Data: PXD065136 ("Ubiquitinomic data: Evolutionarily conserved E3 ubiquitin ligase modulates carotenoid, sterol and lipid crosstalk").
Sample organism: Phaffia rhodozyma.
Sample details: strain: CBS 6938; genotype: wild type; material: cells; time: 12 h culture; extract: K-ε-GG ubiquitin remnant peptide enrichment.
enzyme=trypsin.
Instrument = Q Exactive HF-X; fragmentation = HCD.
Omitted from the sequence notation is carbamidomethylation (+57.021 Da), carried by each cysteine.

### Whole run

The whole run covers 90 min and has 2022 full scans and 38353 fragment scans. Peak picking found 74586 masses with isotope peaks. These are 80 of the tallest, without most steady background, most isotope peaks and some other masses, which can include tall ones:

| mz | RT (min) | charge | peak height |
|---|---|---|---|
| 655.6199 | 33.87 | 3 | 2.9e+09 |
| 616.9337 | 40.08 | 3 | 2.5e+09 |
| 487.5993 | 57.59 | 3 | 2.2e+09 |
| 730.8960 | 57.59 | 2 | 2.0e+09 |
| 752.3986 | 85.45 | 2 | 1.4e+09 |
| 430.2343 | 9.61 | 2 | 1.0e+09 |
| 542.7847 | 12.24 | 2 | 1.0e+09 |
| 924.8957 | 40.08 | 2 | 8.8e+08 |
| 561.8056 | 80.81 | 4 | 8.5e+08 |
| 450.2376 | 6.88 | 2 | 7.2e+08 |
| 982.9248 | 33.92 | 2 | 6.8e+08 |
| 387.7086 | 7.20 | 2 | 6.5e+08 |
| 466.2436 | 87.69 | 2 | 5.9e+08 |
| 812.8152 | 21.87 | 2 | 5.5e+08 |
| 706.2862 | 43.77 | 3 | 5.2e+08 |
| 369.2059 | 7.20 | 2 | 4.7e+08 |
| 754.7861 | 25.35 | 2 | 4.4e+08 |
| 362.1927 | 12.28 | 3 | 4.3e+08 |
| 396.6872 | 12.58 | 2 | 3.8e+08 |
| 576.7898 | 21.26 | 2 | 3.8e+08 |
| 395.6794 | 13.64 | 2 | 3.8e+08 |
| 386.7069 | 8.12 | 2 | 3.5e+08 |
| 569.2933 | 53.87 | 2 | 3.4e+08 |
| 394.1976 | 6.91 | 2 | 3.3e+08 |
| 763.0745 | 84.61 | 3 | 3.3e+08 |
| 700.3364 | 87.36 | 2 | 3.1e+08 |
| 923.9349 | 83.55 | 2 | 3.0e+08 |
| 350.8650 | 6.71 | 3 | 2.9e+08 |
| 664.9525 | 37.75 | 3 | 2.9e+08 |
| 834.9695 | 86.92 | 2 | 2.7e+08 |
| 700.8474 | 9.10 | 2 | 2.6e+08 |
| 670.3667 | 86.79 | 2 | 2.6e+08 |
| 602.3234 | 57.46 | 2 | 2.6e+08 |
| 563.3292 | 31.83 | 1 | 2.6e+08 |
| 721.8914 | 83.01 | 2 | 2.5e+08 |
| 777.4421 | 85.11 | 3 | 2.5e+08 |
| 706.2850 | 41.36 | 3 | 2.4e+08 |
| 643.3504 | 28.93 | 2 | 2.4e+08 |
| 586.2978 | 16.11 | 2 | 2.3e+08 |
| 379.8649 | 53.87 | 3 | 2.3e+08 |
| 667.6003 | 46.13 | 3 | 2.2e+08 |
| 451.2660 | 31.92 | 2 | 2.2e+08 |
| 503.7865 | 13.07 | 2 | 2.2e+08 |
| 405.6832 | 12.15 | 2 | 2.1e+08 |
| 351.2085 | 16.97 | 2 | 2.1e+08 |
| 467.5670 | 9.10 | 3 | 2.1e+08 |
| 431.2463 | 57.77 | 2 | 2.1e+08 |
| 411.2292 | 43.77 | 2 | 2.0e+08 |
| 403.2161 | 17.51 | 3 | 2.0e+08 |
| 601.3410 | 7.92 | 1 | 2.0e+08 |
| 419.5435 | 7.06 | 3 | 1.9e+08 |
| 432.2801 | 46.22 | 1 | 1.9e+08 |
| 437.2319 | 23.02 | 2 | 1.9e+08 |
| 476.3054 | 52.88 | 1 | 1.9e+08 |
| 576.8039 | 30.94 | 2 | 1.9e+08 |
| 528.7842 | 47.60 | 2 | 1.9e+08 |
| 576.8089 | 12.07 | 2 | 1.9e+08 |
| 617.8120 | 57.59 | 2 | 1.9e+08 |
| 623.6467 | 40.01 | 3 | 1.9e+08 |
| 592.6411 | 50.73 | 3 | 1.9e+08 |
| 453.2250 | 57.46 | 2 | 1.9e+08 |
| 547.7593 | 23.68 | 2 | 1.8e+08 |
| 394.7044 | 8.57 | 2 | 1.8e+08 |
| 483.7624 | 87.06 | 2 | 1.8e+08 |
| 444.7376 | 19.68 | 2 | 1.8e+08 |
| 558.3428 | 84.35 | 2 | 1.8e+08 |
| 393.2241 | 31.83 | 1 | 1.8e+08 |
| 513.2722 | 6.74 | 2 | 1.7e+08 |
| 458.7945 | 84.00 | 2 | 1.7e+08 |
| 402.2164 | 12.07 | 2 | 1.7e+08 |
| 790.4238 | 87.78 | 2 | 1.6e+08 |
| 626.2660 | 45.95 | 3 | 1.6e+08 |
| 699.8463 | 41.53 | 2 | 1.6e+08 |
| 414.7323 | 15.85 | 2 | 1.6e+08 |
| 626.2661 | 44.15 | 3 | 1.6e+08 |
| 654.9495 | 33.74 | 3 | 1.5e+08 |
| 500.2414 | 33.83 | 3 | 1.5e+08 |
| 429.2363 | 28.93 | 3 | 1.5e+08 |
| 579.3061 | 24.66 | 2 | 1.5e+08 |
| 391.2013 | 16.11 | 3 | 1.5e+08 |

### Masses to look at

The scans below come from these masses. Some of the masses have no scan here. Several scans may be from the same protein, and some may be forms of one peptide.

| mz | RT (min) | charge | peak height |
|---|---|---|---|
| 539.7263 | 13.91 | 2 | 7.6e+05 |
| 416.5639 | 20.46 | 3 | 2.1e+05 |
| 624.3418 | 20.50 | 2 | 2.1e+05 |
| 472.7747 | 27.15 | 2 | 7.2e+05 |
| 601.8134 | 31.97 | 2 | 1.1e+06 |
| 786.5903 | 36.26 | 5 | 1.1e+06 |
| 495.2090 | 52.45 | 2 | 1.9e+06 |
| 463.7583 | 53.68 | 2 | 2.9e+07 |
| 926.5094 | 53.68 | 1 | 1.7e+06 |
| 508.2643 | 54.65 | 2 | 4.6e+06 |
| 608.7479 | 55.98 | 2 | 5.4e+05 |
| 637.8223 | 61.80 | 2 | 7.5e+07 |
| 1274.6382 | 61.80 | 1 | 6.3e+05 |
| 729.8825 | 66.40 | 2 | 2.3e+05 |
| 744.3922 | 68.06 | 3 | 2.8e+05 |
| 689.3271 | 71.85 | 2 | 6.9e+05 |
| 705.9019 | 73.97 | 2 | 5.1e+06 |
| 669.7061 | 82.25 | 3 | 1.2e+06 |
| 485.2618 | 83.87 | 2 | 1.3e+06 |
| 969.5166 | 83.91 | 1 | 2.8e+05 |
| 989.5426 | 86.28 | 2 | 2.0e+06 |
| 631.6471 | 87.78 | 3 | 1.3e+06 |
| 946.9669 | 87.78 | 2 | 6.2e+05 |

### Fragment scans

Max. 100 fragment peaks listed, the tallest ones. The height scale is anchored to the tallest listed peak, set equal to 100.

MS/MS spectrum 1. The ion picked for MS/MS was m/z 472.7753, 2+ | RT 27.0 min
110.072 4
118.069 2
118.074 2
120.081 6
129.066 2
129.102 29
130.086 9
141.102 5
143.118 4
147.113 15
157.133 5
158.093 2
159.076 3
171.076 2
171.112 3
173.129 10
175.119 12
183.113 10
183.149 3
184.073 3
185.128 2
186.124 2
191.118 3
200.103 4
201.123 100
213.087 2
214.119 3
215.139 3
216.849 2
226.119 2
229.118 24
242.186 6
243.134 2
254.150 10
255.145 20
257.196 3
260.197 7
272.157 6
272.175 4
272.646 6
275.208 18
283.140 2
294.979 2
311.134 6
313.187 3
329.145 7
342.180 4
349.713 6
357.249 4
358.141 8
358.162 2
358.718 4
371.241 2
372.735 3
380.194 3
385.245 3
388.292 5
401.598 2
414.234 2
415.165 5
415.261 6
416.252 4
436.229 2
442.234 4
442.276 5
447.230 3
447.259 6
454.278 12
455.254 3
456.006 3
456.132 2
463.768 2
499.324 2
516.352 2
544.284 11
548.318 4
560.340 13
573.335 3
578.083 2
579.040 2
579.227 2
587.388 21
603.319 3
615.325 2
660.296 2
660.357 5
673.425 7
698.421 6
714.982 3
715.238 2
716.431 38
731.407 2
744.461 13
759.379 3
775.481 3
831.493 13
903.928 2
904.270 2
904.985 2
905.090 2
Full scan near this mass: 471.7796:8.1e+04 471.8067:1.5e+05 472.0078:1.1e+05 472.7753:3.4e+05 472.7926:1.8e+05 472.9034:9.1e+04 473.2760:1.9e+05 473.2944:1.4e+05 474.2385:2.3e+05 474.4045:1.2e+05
Proposed peptide: DLEAQIKK
Match confidence: firm
Could also be: none
Protein: ATP synthase subunit alpha (A0A0F7SX45, Phaffia rhodozyma)
Assigned peaks: 129.102 y1-H2O, 130.086 y1-NH3, 147.113 y1, 201.123 a2, 229.118 b2, 257.196 y2-H2O, 275.208 y2, 311.134 internal EAQ-H2O, 313.187 internal AQI, 329.145 internal EAQ, 349.713 y6-H2O^2, 358.162 b3, 358.718 y6^2, 388.292 y3, 415.261 y7^2, 463.768 precursor-H2O^2, 499.324 y4-NH3, 516.352 y4, 587.388 y5, 698.421 y6-H2O, 716.431 y6

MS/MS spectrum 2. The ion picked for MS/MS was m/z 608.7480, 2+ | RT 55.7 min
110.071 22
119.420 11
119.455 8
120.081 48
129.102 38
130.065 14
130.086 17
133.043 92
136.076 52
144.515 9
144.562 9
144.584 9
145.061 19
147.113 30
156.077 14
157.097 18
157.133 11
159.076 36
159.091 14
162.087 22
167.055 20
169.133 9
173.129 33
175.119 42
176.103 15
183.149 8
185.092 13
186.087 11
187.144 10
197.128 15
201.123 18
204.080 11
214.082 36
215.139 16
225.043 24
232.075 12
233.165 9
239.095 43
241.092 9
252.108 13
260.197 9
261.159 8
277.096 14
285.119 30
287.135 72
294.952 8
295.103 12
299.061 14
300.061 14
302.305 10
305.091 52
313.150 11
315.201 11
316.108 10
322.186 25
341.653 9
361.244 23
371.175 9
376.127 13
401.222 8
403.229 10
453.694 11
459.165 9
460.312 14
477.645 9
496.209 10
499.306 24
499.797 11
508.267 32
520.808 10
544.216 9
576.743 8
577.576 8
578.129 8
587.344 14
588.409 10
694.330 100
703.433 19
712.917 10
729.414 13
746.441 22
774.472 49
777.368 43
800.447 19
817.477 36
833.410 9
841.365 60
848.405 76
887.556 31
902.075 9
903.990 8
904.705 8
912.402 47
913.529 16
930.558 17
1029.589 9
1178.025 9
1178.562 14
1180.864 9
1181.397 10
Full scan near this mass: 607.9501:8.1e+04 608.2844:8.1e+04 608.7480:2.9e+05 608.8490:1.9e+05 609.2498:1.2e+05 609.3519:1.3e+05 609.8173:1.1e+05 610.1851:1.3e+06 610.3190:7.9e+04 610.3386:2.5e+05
Proposed peptide: SGCAM[Oxidation]GEWFR
Match confidence: firm
Could also be: none
Protein: ATP synthase subunit alpha (A0A0F7SX45, Phaffia rhodozyma)
Assigned peaks: 120.081 F immonium, 133.043 C(cam) immonium, 145.061 b2, 159.091 W immonium, 175.119 y1, 277.096 a3, 305.091 b3, 322.186 y2, 376.127 b4, 459.165 b5-CH4SO, 508.267 y3, 576.743 precursor-CH4SO^2, 694.330 y5, 777.368 y6-CH4SO, 841.365 y6, 848.405 y7-CH4SO, 912.402 y7

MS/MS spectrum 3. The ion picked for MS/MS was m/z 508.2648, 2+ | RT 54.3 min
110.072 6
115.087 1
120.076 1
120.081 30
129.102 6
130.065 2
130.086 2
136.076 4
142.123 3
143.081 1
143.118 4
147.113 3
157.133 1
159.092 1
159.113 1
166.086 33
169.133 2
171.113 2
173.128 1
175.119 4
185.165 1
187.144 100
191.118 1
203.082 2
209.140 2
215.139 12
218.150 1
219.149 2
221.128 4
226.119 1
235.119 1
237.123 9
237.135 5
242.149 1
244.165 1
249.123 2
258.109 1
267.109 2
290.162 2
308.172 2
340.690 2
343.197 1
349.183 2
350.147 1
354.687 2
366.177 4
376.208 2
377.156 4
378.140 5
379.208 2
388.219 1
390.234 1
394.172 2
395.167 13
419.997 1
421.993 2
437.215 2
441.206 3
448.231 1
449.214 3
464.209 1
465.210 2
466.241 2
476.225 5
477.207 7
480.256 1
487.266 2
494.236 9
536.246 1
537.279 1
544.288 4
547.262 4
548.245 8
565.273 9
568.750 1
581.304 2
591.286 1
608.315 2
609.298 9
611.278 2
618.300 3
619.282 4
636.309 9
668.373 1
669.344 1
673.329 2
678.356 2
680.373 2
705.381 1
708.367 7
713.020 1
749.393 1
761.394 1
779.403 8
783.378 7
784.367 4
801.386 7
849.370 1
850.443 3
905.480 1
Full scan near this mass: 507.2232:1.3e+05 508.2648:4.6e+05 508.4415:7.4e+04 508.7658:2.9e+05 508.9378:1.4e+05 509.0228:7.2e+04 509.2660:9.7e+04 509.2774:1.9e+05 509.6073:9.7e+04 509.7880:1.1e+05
Proposed peptide: TIQEHVAAF
Match confidence: firm
Could also be: none
Protein: ATP synthase subunit alpha (A0A0F7SX45, Phaffia rhodozyma)
Assigned peaks: 110.072 H immonium, 115.087 internal AA-CO, 120.081 F immonium, 143.081 internal AA, 143.118 internal VA-CO, 166.086 y1, 171.113 internal VA, 187.144 a2, 209.140 internal HV-CO, 215.139 b2, 237.123 y2, 237.135 internal HV, 242.149 internal IQ, 258.109 internal QE, 267.109 internal EH, 308.172 internal HVA, 343.197 b3, 354.687 b6^2, 366.177 internal EHV, 377.156 internal QEH-H2O, 379.208 internal HVAA, 395.167 internal QEH, 437.215 internal EHVA, 494.236 internal QEHV, 544.288 y5, 581.304 a5, 591.286 b5-H2O, 609.298 b5, 673.329 y6, 680.373 a6, 708.367 b6, 761.394 b7-H2O, 779.403 b7, 783.378 y7-H2O, 784.367 y7-NH3, 801.386 y7, 850.443 b8

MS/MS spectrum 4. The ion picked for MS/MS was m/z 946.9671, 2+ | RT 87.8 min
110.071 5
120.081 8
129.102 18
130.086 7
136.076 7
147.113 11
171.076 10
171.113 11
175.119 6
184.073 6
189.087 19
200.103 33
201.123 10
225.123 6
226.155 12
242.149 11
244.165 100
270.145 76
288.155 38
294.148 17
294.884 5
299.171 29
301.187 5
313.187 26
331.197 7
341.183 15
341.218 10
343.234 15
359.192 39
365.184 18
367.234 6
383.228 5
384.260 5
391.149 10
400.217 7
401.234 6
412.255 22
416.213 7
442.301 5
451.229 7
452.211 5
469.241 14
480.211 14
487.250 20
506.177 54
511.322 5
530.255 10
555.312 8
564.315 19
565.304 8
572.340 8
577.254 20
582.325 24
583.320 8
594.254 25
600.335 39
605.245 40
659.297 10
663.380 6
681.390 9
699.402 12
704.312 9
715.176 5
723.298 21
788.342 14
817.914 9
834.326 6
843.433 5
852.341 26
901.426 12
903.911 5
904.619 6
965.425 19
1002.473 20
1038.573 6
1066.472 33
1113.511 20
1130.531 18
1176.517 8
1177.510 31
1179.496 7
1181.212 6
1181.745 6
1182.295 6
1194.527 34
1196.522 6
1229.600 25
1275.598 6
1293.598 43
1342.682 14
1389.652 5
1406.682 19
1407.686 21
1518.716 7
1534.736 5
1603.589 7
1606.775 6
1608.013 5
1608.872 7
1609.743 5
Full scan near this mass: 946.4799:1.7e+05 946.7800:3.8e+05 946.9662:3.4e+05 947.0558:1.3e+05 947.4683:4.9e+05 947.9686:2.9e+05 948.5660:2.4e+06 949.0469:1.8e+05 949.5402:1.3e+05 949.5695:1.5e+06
Proposed peptide: STVAQLVQTLEENDAM[Oxidation]K
Match confidence: firm
Could also be: none
Protein: ATP synthase subunit alpha (A0A0F7SX45, Phaffia rhodozyma)
Assigned peaks: 129.102 y1-H2O, 130.086 y1-NH3, 147.113 y1, 171.076 b2-H2O, 171.113 internal VA, 189.087 b2, 200.103 internal AQ, 201.123 internal TV, 242.149 internal QL, 270.145 b3-H2O, 288.155 b3, 294.148 y2, 299.171 internal VAQ, 301.187 y3-CH4SO, 313.187 internal AQL, 331.197 a4, 341.183 b4-H2O, 341.218 internal QLV, 359.192 b4, 365.184 y3, 400.217 internal TVAQ, 412.255 internal VAQL, 416.213 y4-CH4SO, 469.241 b5-H2O, 480.211 y4, 487.250 b5, 530.255 y5-CH4SO, 572.340 a6, 582.325 b6-H2O, 594.254 y5, 600.335 b6, 659.297 y6-CH4SO, 681.390 b7-H2O, 699.402 b7, 723.298 y6, 788.342 y7-CH4SO, 834.326 y7-H2O, 852.341 y7, 901.426 y8-CH4SO, 965.425 y8, 1002.473 y9-CH4SO, 1066.472 y9, 1130.531 y10-CH4SO, 1176.517 y10-H2O, 1177.510 y10-NH3, 1194.527 y10, 1229.600 y11-CH4SO, 1275.598 y11-H2O, 1293.598 y11, 1342.682 y12-CH4SO, 1389.652 y12-NH3, 1406.682 y12, 1407.686 y12 isotope, 1534.736 y13

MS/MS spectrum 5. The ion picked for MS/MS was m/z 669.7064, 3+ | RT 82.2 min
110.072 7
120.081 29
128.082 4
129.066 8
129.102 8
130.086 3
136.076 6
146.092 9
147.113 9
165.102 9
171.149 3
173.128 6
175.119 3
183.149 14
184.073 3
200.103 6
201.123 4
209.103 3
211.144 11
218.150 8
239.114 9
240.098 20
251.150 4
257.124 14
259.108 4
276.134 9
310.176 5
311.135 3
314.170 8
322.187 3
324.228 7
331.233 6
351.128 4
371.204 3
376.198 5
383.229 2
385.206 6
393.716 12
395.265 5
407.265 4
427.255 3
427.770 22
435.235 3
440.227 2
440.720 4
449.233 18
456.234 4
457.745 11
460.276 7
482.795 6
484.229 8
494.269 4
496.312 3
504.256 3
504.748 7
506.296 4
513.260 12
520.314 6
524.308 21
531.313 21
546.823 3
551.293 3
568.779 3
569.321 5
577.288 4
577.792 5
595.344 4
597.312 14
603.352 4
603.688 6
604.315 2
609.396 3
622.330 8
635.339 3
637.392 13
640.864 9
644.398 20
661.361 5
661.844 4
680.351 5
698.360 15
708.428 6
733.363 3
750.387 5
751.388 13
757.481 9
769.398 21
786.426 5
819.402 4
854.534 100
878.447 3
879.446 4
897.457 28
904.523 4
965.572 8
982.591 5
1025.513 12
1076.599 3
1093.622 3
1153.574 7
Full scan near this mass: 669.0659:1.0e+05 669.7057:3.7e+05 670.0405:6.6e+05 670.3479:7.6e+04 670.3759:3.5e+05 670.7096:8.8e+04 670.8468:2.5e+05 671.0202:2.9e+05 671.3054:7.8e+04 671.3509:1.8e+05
Proposed peptide: FQAHLTAQQQPLLAEIAK
Match confidence: firm
Could also be: none
Protein: ATP synthase subunit alpha (A0A0F7SX45, Phaffia rhodozyma)
Assigned peaks: 110.072 H immonium, 120.081 F immonium, 129.102 y1-H2O, 130.086 y1-NH3, 147.113 y1, 183.149 internal PL-CO, 200.103 internal QA, 201.123 y2-NH3, 209.103 internal AH, 211.144 internal PL, 218.150 y2, 251.150 internal HL, 257.124 internal QQ, 259.108 b2-NH3, 276.134 b2, 314.170 internal LAE, 322.187 internal AHL, 324.228 internal PLL, 331.233 y3, 376.198 b7-H2O^2, 385.206 b7^2, 395.265 internal PLLA, 427.255 internal LLAE, 427.770 y8^2, 440.227 b8-H2O^2, 440.720 b8-NH3^2, 449.233 b8^2, 456.234 a4, 460.276 y4, 482.795 y9-H2O^2, 484.229 b4, 504.256 b9-H2O^2, 504.748 b9-NH3^2, 513.260 b9^2, 524.308 internal PLLAE, 531.313 y5, 546.823 y10-H2O^2, 568.779 b10-NH3^2, 569.321 a5, 577.288 b10^2, 577.792 b10^2 isotope, 597.312 b5, 637.392 internal PLLAEI, 644.398 y6, 680.351 b6-H2O, 698.360 b6, 751.388 b7-H2O, 757.481 y7, 769.398 b7, 854.534 y8, 879.446 b8-H2O, 897.457 b8, 965.572 y9-NH3, 982.591 y9, 1025.513 b9, 1093.622 y10-NH3, 1153.574 b10

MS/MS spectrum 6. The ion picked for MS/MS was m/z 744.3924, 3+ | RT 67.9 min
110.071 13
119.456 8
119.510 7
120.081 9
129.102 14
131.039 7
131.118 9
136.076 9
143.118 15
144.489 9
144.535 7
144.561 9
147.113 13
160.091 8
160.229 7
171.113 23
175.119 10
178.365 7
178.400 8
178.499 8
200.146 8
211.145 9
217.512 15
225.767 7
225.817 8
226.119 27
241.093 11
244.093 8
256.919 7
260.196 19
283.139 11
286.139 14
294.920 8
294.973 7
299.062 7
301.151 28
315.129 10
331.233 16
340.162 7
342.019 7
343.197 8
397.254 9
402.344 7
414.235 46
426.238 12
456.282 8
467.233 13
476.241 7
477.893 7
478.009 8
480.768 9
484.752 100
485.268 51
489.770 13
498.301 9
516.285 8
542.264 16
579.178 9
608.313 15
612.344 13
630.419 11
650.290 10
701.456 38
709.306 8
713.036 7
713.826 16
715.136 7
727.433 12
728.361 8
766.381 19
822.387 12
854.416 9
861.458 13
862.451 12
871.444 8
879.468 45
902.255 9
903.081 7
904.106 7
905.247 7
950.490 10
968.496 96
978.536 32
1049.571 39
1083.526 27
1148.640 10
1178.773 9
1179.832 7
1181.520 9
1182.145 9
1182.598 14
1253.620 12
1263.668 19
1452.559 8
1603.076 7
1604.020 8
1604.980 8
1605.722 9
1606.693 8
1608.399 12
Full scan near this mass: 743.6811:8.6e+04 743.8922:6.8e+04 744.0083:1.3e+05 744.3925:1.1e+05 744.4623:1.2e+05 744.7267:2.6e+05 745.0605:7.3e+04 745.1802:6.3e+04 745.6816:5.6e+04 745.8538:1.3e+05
Proposed peptide: NGSVIHGTIVAVDPQMNTHLK
Match confidence: firm
Could also be: none
Protein: Small nuclear ribonucleoprotein Sm D1 (A0A0F7SG30, Phaffia rhodozyma)
Assigned peaks: 110.071 H immonium, 129.102 y1-H2O, 143.118 internal VA-CO, 147.113 y1, 171.113 internal VA, 226.119 internal PQ, 241.093 b3-H2O, 260.196 y2, 286.139 internal AVD, 340.162 b4-H2O, 397.254 y3, 476.241 y8-NH3^2, 480.768 b10-H2O^2, 484.752 y8^2, 489.770 b10^2, 498.301 y4, 516.285 b11-H2O^2, 542.264 y9^2, 608.313 b6, 612.344 y5, 709.306 internal PQMNTH, 766.381 b8, 854.416 y7-NH3, 861.458 b9-H2O, 871.444 y7, 879.468 b9, 950.490 y8-H2O, 968.496 y8, 978.536 b10, 1049.571 b11, 1083.526 y9, 1148.640 b12, 1182.598 y10, 1253.620 y11, 1263.668 b13

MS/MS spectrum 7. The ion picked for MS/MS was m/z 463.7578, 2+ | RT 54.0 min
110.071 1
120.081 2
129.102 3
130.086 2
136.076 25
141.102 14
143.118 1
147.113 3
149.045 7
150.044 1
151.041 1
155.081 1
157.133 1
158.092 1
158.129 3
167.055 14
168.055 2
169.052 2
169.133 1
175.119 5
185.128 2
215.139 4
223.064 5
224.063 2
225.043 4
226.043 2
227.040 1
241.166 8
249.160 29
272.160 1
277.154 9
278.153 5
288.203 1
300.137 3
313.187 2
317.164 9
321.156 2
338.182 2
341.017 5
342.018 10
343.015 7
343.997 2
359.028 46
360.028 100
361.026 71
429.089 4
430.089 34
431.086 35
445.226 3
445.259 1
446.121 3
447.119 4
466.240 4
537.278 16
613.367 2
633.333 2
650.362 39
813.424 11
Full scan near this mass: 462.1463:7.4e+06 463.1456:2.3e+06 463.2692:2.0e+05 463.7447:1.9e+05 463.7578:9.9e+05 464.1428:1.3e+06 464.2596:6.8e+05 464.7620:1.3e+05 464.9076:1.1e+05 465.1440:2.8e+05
Proposed peptide: LYLAQYR
Match confidence: firm
Could also be: none
Protein: ATP synthase subunit alpha (A0A0F7SX45, Phaffia rhodozyma)
Assigned peaks: 136.076 Y immonium, 158.092 y1-NH3, 175.119 y1, 249.160 a2, 277.154 b2, 313.187 internal LAQ, 321.156 y2-NH3, 338.182 y2, 466.240 y3, 537.278 y4, 633.333 y5-NH3, 650.362 y5, 813.424 y6

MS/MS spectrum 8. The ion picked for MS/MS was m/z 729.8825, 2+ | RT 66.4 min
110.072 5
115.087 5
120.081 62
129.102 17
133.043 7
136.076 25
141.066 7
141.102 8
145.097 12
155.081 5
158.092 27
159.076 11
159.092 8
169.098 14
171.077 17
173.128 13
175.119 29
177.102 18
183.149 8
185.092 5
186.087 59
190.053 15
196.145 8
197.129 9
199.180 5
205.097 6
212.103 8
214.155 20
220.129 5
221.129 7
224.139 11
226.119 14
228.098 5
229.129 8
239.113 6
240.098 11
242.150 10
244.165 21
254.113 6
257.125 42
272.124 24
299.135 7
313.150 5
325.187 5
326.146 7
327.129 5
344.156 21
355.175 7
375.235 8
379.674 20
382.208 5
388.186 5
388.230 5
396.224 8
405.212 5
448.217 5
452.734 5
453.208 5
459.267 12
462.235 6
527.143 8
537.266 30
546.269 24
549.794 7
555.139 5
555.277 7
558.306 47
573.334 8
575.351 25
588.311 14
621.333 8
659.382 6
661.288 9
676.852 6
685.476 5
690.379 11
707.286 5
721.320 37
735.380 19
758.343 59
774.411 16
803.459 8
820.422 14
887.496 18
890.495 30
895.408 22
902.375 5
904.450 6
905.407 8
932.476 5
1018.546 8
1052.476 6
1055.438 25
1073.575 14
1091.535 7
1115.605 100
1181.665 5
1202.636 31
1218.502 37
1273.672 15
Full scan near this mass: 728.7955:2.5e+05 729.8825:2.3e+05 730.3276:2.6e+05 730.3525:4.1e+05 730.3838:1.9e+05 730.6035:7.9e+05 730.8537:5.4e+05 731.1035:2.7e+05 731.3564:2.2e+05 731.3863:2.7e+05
Proposed peptide: NAASPQSLDSLSIR
Match confidence: firm
Could also be: none
Protein: Small nuclear ribonucleoprotein Sm D1 (A0A0F7SG30, Phaffia rhodozyma)
Assigned peaks: 158.092 a2, 175.119 y1, 186.087 b2, 229.129 a3, 239.113 b3-H2O, 240.098 b3-NH3, 257.125 b3, 313.150 internal SPQ, 326.146 b4-H2O, 327.129 b4-NH3, 344.156 b4, 375.235 y3, 549.794 y10-NH3^2, 558.306 y10^2, 575.351 y5, 690.379 y6, 803.459 y7, 890.495 y8, 1018.546 y9, 1115.605 y10, 1202.636 y11, 1273.672 y12
Likely also present: QLYCCFEANVR (2+), giving 242.150 b2, 388.230 y3, 405.212 b3, 459.267 y4, 588.311 y5, 735.380 y6, 895.408 y7, 1055.438 y8, 1218.502 y9

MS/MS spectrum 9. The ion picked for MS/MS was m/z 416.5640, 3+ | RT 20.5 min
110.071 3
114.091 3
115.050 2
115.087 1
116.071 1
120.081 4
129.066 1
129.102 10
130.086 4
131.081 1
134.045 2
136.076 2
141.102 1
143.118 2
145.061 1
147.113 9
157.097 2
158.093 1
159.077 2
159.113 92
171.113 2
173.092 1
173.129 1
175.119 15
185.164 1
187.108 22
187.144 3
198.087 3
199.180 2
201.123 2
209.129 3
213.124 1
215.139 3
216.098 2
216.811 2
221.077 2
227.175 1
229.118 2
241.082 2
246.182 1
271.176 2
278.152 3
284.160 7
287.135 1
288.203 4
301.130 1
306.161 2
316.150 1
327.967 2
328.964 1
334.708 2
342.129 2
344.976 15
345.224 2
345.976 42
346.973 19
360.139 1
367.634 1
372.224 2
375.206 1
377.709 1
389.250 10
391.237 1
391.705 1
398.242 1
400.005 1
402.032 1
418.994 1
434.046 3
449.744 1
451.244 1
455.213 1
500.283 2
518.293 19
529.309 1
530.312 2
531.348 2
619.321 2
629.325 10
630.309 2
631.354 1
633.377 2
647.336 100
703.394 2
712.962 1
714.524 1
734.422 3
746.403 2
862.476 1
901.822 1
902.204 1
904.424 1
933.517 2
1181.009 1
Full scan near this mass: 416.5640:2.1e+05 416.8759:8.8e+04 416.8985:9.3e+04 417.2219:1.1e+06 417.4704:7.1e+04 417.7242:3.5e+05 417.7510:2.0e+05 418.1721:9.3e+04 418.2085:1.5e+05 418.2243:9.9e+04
Proposed peptide: VGSAAQTK[GG]IMK
Match confidence: good
Could also be: none
Protein: ATP synthase subunit alpha (A0A0F7SX45, Phaffia rhodozyma)
Assigned peaks: 129.102 a2, 130.086 y1-NH3, 147.113 y1, 157.097 b2, 278.152 y2, 391.237 y3, 633.377 y4, 734.422 y5, 862.476 y6, 933.517 y7
Likely also present: SVEETIR (2+), giving 175.119 y1, 187.108 b2, 288.203 y2, 316.150 b3, 389.250 y3, 518.293 y4, 647.336 y5, 746.403 y6

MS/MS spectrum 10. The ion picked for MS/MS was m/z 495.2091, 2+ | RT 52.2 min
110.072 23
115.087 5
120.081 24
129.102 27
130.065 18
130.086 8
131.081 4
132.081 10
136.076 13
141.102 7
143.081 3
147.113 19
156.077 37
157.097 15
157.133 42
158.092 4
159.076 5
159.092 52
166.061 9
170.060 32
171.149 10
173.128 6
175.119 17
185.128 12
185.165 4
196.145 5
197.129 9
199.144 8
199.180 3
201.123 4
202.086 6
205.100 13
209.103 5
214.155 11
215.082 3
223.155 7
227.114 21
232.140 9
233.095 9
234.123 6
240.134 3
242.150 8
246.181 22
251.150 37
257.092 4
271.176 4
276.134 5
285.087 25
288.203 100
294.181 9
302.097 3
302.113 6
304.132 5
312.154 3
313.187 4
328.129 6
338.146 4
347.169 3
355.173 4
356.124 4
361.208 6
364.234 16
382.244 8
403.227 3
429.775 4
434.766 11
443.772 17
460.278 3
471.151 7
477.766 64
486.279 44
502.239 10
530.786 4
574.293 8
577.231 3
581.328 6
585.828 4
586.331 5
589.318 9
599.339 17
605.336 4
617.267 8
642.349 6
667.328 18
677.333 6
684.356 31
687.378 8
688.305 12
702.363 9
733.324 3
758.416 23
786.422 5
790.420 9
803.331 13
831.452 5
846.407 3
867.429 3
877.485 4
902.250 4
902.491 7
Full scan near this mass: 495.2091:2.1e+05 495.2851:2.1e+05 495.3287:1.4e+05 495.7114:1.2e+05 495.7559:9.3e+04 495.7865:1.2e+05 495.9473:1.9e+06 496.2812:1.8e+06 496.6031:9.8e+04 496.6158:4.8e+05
Proposed peptide: WDADFQAH
Match confidence: firm
Could also be: none
Protein: ATP synthase subunit alpha (A0A0F7SX45, Phaffia rhodozyma)
Assigned peaks: 110.072 H immonium, 120.081 F immonium, 156.077 y1, 159.092 W immonium, 209.103 y2-H2O, 227.114 y2, 302.113 b2, 338.146 y3-NH3, 355.173 y3, 502.239 y4, 617.267 y5, 688.305 y6, 803.331 y7

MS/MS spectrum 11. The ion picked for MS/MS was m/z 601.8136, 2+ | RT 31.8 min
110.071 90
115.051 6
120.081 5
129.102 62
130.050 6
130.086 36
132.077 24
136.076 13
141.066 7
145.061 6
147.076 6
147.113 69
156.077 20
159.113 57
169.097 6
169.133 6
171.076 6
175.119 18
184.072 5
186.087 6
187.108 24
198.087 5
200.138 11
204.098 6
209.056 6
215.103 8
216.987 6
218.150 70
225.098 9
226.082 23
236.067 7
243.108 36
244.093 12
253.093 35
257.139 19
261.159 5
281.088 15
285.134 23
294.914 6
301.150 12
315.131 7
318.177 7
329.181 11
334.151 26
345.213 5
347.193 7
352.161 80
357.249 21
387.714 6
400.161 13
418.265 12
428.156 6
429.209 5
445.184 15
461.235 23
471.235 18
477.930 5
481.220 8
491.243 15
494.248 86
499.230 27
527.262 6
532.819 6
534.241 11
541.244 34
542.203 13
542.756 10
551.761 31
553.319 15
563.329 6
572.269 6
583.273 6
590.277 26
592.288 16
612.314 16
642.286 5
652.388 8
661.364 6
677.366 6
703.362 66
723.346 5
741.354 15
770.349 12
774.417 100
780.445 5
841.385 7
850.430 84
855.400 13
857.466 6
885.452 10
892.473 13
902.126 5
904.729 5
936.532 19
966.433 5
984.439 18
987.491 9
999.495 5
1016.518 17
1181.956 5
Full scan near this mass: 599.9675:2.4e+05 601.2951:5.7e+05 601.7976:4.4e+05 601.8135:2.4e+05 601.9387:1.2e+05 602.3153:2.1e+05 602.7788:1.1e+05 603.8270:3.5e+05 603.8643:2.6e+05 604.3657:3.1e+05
Proposed peptide: SVNQPMQTGIK
Match confidence: firm
Could also be: none
Protein: ATP synthase subunit alpha (A0A0F7SX45, Phaffia rhodozyma)
Assigned peaks: 129.102 y1-H2O, 130.086 y1-NH3, 147.113 y1, 159.113 a2, 169.097 b2-H2O, 187.108 b2, 301.150 b3, 387.714 y7^2, 418.265 y4, 429.209 b4, 677.366 y6, 774.417 y7, 885.452 y8-NH3, 999.495 y9-NH3, 1016.518 y9

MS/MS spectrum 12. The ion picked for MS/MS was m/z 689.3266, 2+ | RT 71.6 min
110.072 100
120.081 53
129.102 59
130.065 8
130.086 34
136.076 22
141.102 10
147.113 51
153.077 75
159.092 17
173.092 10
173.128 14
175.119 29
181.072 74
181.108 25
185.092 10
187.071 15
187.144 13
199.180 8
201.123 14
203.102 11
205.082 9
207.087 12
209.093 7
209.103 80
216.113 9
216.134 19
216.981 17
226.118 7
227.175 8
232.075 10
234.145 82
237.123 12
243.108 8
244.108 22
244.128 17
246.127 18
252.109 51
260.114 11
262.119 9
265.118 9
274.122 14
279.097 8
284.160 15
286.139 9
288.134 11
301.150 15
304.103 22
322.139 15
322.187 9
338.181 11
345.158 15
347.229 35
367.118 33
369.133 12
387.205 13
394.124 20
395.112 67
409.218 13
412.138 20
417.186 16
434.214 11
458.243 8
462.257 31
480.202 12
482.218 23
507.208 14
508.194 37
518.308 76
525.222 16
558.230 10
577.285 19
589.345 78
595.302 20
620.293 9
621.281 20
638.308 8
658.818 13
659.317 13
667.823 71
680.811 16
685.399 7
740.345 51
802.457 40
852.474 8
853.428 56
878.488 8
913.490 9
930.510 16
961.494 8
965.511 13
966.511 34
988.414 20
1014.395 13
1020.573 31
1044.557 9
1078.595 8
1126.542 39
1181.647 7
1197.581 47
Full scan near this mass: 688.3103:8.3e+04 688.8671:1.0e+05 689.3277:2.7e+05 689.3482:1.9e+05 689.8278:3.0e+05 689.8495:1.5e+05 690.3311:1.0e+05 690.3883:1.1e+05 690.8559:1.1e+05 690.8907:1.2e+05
Proposed peptide: [Carbamyl]-HACIIYDDLSK
Match confidence: good
Could also be: none
Protein: ATP synthase subunit alpha (A0A0F7SX45, Phaffia rhodozyma)
Assigned peaks: 110.072 H immonium, 129.102 y1-H2O, 130.086 y1-NH3, 136.076 Y immonium, 147.113 y1, 153.077 a1, 181.072 b1, 216.134 y2-H2O, 234.145 y2, 252.109 b2, 345.158 internal ACI, 347.229 y3, 387.205 internal CII, 394.124 b3-H2O, 412.138 b3, 458.243 internal ACII, 462.257 y4, 507.208 b4-H2O, 525.222 b4, 577.285 y5, 620.293 b5-H2O, 638.308 b5, 680.811 precursor-NH3^2, 740.345 y6, 853.428 y7, 966.511 y8, 1126.542 y9, 1197.581 y10

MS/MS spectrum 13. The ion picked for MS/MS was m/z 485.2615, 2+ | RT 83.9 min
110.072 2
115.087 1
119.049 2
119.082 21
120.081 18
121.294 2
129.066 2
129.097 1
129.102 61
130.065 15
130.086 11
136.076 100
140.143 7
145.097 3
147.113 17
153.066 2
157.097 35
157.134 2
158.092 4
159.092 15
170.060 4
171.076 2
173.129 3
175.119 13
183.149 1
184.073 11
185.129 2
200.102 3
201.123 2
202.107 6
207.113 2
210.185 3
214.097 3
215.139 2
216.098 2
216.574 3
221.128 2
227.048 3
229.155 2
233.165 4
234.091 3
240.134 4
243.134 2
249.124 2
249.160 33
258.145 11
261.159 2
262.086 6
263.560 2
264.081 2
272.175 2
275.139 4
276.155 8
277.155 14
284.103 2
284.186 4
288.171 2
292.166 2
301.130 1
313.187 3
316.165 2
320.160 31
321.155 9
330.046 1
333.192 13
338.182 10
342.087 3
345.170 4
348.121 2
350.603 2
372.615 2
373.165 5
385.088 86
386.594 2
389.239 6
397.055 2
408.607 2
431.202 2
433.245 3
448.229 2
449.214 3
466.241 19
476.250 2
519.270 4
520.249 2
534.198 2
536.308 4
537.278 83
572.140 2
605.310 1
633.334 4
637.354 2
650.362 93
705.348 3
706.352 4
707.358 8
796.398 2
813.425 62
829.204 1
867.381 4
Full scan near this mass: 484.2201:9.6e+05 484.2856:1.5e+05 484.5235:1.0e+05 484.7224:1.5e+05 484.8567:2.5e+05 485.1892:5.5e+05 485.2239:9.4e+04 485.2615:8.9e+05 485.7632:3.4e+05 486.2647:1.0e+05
Against scan 7, this peptide measures about 43.01 Da heavier. Recurring here: scan 7's y1, y2, y3, y4, y5 and y6. Moved by the same mass: that scan's b2 to 320.160.
Proposed peptide: [Carbamyl]-LYLAQYR
Match confidence: good
Could also be: none
Protein: ATP synthase subunit alpha (A0A0F7SX45, Phaffia rhodozyma)
Assigned peaks: 129.102 a1, 136.076 Y immonium, 157.097 b1, 157.134 internal LA-CO, 158.092 y1-NH3, 175.119 y1, 185.129 internal LA, 200.102 internal AQ, 249.160 internal YL-CO, 277.155 internal YL, 292.166 a2, 313.187 internal LAQ, 320.160 b2, 321.155 y2-NH3, 338.182 y2, 433.245 b3, 448.229 y3-H2O, 449.214 y3-NH3, 466.241 y3, 476.250 internal YLAQ, 519.270 y4-H2O, 520.249 y4-NH3, 537.278 y4, 633.334 y5-NH3, 650.362 y5, 796.398 y6-NH3, 813.425 y6

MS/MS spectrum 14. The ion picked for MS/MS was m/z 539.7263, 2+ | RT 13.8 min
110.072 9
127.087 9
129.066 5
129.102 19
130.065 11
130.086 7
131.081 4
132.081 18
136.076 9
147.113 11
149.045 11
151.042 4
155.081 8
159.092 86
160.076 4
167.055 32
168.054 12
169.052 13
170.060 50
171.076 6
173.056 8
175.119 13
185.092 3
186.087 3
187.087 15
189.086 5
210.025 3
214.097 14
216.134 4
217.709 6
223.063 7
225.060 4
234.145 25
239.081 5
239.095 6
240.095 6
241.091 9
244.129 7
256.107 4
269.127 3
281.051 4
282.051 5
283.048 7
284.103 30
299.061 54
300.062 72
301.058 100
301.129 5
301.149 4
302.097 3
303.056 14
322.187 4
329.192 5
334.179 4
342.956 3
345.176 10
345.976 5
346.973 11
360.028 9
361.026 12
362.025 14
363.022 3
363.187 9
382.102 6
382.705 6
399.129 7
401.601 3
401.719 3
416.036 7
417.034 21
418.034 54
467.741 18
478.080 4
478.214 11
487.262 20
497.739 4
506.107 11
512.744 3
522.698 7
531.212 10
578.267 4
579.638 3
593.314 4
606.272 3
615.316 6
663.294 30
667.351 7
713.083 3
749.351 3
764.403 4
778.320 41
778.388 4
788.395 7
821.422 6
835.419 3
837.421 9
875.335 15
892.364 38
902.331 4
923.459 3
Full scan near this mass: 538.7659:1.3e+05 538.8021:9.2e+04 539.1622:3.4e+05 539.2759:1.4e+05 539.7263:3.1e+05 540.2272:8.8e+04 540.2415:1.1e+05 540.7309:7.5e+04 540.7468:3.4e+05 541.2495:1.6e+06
Proposed peptide: WNDGQDESK
Match confidence: firm
Could also be: none
Protein: ATP synthase subunit alpha (A0A0F7SX45, Phaffia rhodozyma)
Assigned peaks: 129.102 y1-H2O, 130.086 y1-NH3, 147.113 y1, 159.092 W immonium, 216.134 y2-H2O, 234.145 y2, 284.103 b2-NH3, 301.129 b2, 345.176 y3-H2O, 363.187 y3, 399.129 b3-NH3, 478.214 y4, 531.212 precursor-NH3^2, 606.272 y5, 663.294 y6, 778.320 y7, 875.335 y8-NH3, 892.364 y8

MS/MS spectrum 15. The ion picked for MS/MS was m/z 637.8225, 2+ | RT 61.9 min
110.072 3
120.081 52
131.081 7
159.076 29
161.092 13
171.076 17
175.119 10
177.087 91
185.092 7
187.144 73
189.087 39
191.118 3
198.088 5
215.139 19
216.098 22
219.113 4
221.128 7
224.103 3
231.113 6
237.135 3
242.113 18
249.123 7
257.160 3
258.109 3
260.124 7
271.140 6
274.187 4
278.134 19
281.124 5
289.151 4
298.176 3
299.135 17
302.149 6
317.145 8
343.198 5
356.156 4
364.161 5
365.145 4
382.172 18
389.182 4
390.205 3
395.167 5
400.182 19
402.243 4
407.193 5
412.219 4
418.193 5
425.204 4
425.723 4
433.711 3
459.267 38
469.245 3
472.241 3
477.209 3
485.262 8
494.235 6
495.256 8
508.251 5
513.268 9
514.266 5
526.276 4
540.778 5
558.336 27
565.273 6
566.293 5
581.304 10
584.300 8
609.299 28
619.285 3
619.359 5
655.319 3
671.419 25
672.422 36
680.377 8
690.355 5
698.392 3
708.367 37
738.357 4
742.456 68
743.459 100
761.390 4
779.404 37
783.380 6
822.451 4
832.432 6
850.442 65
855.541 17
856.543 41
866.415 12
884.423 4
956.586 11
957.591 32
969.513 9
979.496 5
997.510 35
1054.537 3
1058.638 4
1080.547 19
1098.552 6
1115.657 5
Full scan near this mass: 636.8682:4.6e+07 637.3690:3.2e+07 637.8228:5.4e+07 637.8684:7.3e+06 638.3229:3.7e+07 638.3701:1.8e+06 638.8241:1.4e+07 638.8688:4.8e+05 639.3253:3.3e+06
Relative to scan 3, the neutral mass is about 259.12 Da heavier. The peaks in common include scan 3's b2, b3, b5, b6, b7 and b8. Shifted by that mass: that scan's y1 to 425.204 (y4 here).
Proposed peptide: TIQEHVAAFTSA
Match confidence: firm
Could also be: none
Protein: ATP synthase subunit alpha (A0A0F7SX45, Phaffia rhodozyma)
Assigned peaks: 110.072 H immonium, 120.081 F immonium, 159.076 y2-H2O, 161.092 internal TS-CO, 171.076 internal TS-H2O, 177.087 y2, 187.144 a2, 189.087 internal TS, 191.118 internal AF-CO, 215.139 b2, 219.113 internal AF, 221.128 internal FT-CO, 231.113 internal FT-H2O, 237.135 internal HV, 249.123 internal FT, 258.109 internal QE, 260.124 y3-H2O, 278.134 y3, 343.198 b3, 390.205 b7^2, 395.167 internal QEH, 407.193 y4-H2O, 425.204 y4, 425.723 b8^2, 472.241 b4, 494.235 internal QEHV, 508.251 internal IQEH, 540.778 b10-H2O^2, 581.304 a5, 609.299 b5, 690.355 b6-H2O, 708.367 b6, 761.390 b7-H2O, 779.404 b7, 822.451 a8, 832.432 b8-H2O, 850.442 b8, 969.513 a9, 979.496 b9-H2O, 997.510 b9, 1080.547 b10-H2O, 1098.552 b10
Likely also present: TGGTTIALVGQVR (2+), giving 175.119 y1, 216.098 b3, 274.187 y2, 317.145 b4, 402.243 y3, 418.193 b5, 459.267 y4, 558.336 y5, 671.419 y6, 742.456 y7, 855.541 y8, 956.586 y9

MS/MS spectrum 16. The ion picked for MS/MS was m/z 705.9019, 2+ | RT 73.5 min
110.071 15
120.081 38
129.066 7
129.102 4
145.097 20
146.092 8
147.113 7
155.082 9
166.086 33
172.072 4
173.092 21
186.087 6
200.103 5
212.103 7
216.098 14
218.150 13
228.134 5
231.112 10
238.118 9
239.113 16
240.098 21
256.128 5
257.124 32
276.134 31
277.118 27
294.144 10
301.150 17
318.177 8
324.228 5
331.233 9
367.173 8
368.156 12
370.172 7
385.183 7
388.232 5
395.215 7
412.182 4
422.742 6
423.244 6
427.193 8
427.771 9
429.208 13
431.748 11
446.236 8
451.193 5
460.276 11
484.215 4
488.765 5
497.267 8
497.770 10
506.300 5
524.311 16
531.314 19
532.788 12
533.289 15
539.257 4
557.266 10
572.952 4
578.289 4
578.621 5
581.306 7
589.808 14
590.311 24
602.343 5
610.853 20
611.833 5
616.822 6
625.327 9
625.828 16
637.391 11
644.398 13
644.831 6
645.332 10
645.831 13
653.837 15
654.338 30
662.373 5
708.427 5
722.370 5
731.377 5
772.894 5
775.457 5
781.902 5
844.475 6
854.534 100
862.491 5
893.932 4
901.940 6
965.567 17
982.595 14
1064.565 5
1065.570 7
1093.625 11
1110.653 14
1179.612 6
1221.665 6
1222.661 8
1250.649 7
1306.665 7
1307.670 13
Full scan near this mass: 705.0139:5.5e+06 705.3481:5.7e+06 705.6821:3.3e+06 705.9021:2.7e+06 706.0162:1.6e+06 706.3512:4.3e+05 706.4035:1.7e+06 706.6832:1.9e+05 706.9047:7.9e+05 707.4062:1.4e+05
Relative to scan 5, this peptide measures about 596.31 Da lighter. Shared peaks include scan 5's y2, y3, y4, y5, y6, y8, y8^2 and y9. Moved by the same mass: that scan's b7 to 173.092 (b2 here), b8 to 301.150 (b3 here), b9 to 429.208 (b4 here), b10 to 557.266 (b5 here).
Proposed peptide: TAQQQPLLAEIAK
Match confidence: firm
Could also be: none
Protein: ATP synthase subunit alpha (A0A0F7SX45, Phaffia rhodozyma)
Assigned peaks: 129.102 y1-H2O, 145.097 a2, 147.113 y1, 155.082 b2-H2O, 173.092 b2, 218.150 y2, 301.150 b3, 324.228 internal PLL, 331.233 y3, 385.183 internal QQQ, 412.182 b4-NH3, 427.771 y8^2, 429.208 b4, 460.276 y4, 524.311 internal PLLAE, 531.314 y5, 539.257 b5-H2O, 557.266 b5, 610.853 y11-H2O^2, 637.391 internal PLLAEI, 644.398 y6, 854.534 y8, 965.567 y9-NH3, 982.595 y9, 1093.625 y10-NH3, 1110.653 y10

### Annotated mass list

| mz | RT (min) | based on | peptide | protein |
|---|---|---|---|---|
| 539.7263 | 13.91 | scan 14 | WNDGQDESK | ATP synthase subunit alpha (A0A0F7SX45) |
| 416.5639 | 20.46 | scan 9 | VGSAAQTK[GG]IMK | ATP synthase subunit alpha (A0A0F7SX45) |
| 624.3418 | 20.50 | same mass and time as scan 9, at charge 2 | VGSAAQTK[GG]IMK | ATP synthase subunit alpha (A0A0F7SX45) |
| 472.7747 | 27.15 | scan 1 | DLEAQIKK | ATP synthase subunit alpha (A0A0F7SX45) |
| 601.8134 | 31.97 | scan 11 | SVNQPMQTGIK | ATP synthase subunit alpha (A0A0F7SX45) |
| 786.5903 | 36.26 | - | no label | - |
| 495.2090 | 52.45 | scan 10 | WDADFQAH | ATP synthase subunit alpha (A0A0F7SX45) |
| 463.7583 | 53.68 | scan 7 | LYLAQYR | ATP synthase subunit alpha (A0A0F7SX45) |
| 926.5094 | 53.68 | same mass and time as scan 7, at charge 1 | LYLAQYR | ATP synthase subunit alpha (A0A0F7SX45) |
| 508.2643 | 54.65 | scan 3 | TIQEHVAAF | ATP synthase subunit alpha (A0A0F7SX45) |
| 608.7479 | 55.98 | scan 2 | SGCAM[Oxidation]GEWFR | ATP synthase subunit alpha (A0A0F7SX45) |
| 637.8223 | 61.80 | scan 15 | TIQEHVAAFTSA | ATP synthase subunit alpha (A0A0F7SX45) |
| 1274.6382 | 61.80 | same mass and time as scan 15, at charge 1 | TIQEHVAAFTSA | ATP synthase subunit alpha (A0A0F7SX45) |
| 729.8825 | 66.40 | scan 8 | NAASPQSLDSLSIR | Small nuclear ribonucleoprotein Sm D1 (A0A0F7SG30) |
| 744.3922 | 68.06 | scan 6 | NGSVIHGTIVAVDPQMNTHLK | Small nuclear ribonucleoprotein Sm D1 (A0A0F7SG30) |
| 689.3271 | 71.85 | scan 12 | [Carbamyl]-HACIIYDDLSK | ATP synthase subunit alpha (A0A0F7SX45) |
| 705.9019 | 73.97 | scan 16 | TAQQQPLLAEIAK | ATP synthase subunit alpha (A0A0F7SX45) |
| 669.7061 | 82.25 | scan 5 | FQAHLTAQQQPLLAEIAK | ATP synthase subunit alpha (A0A0F7SX45) |
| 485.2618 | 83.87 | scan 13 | [Carbamyl]-LYLAQYR | ATP synthase subunit alpha (A0A0F7SX45) |
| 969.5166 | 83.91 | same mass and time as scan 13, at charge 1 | [Carbamyl]-LYLAQYR | ATP synthase subunit alpha (A0A0F7SX45) |
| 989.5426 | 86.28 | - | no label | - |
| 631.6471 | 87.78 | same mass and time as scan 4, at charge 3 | STVAQLVQTLEENDAM[Oxidation]K | ATP synthase subunit alpha (A0A0F7SX45) |
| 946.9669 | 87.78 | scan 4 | STVAQLVQTLEENDAM[Oxidation]K | ATP synthase subunit alpha (A0A0F7SX45) |

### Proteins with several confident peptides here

- Scans 1, 2, 3, 4, 5, 7, 9, 10, 11, 12, 13, 14, 15 and 16: 13 peptides of ATP synthase subunit alpha (A0A0F7SX45, Phaffia rhodozyma). These scans cover residues 175-185, 223-231, 245-261, 283-292, 297-307, 408-418, 426-432, 498-519 and 525-544 of its 544 residues.
- Scans 6 and 8: 2 peptides of Small nuclear ribonucleoprotein Sm D1 (A0A0F7SG30, Phaffia rhodozyma). These scans cover residues 21-41 and 49-62 of its 127 residues.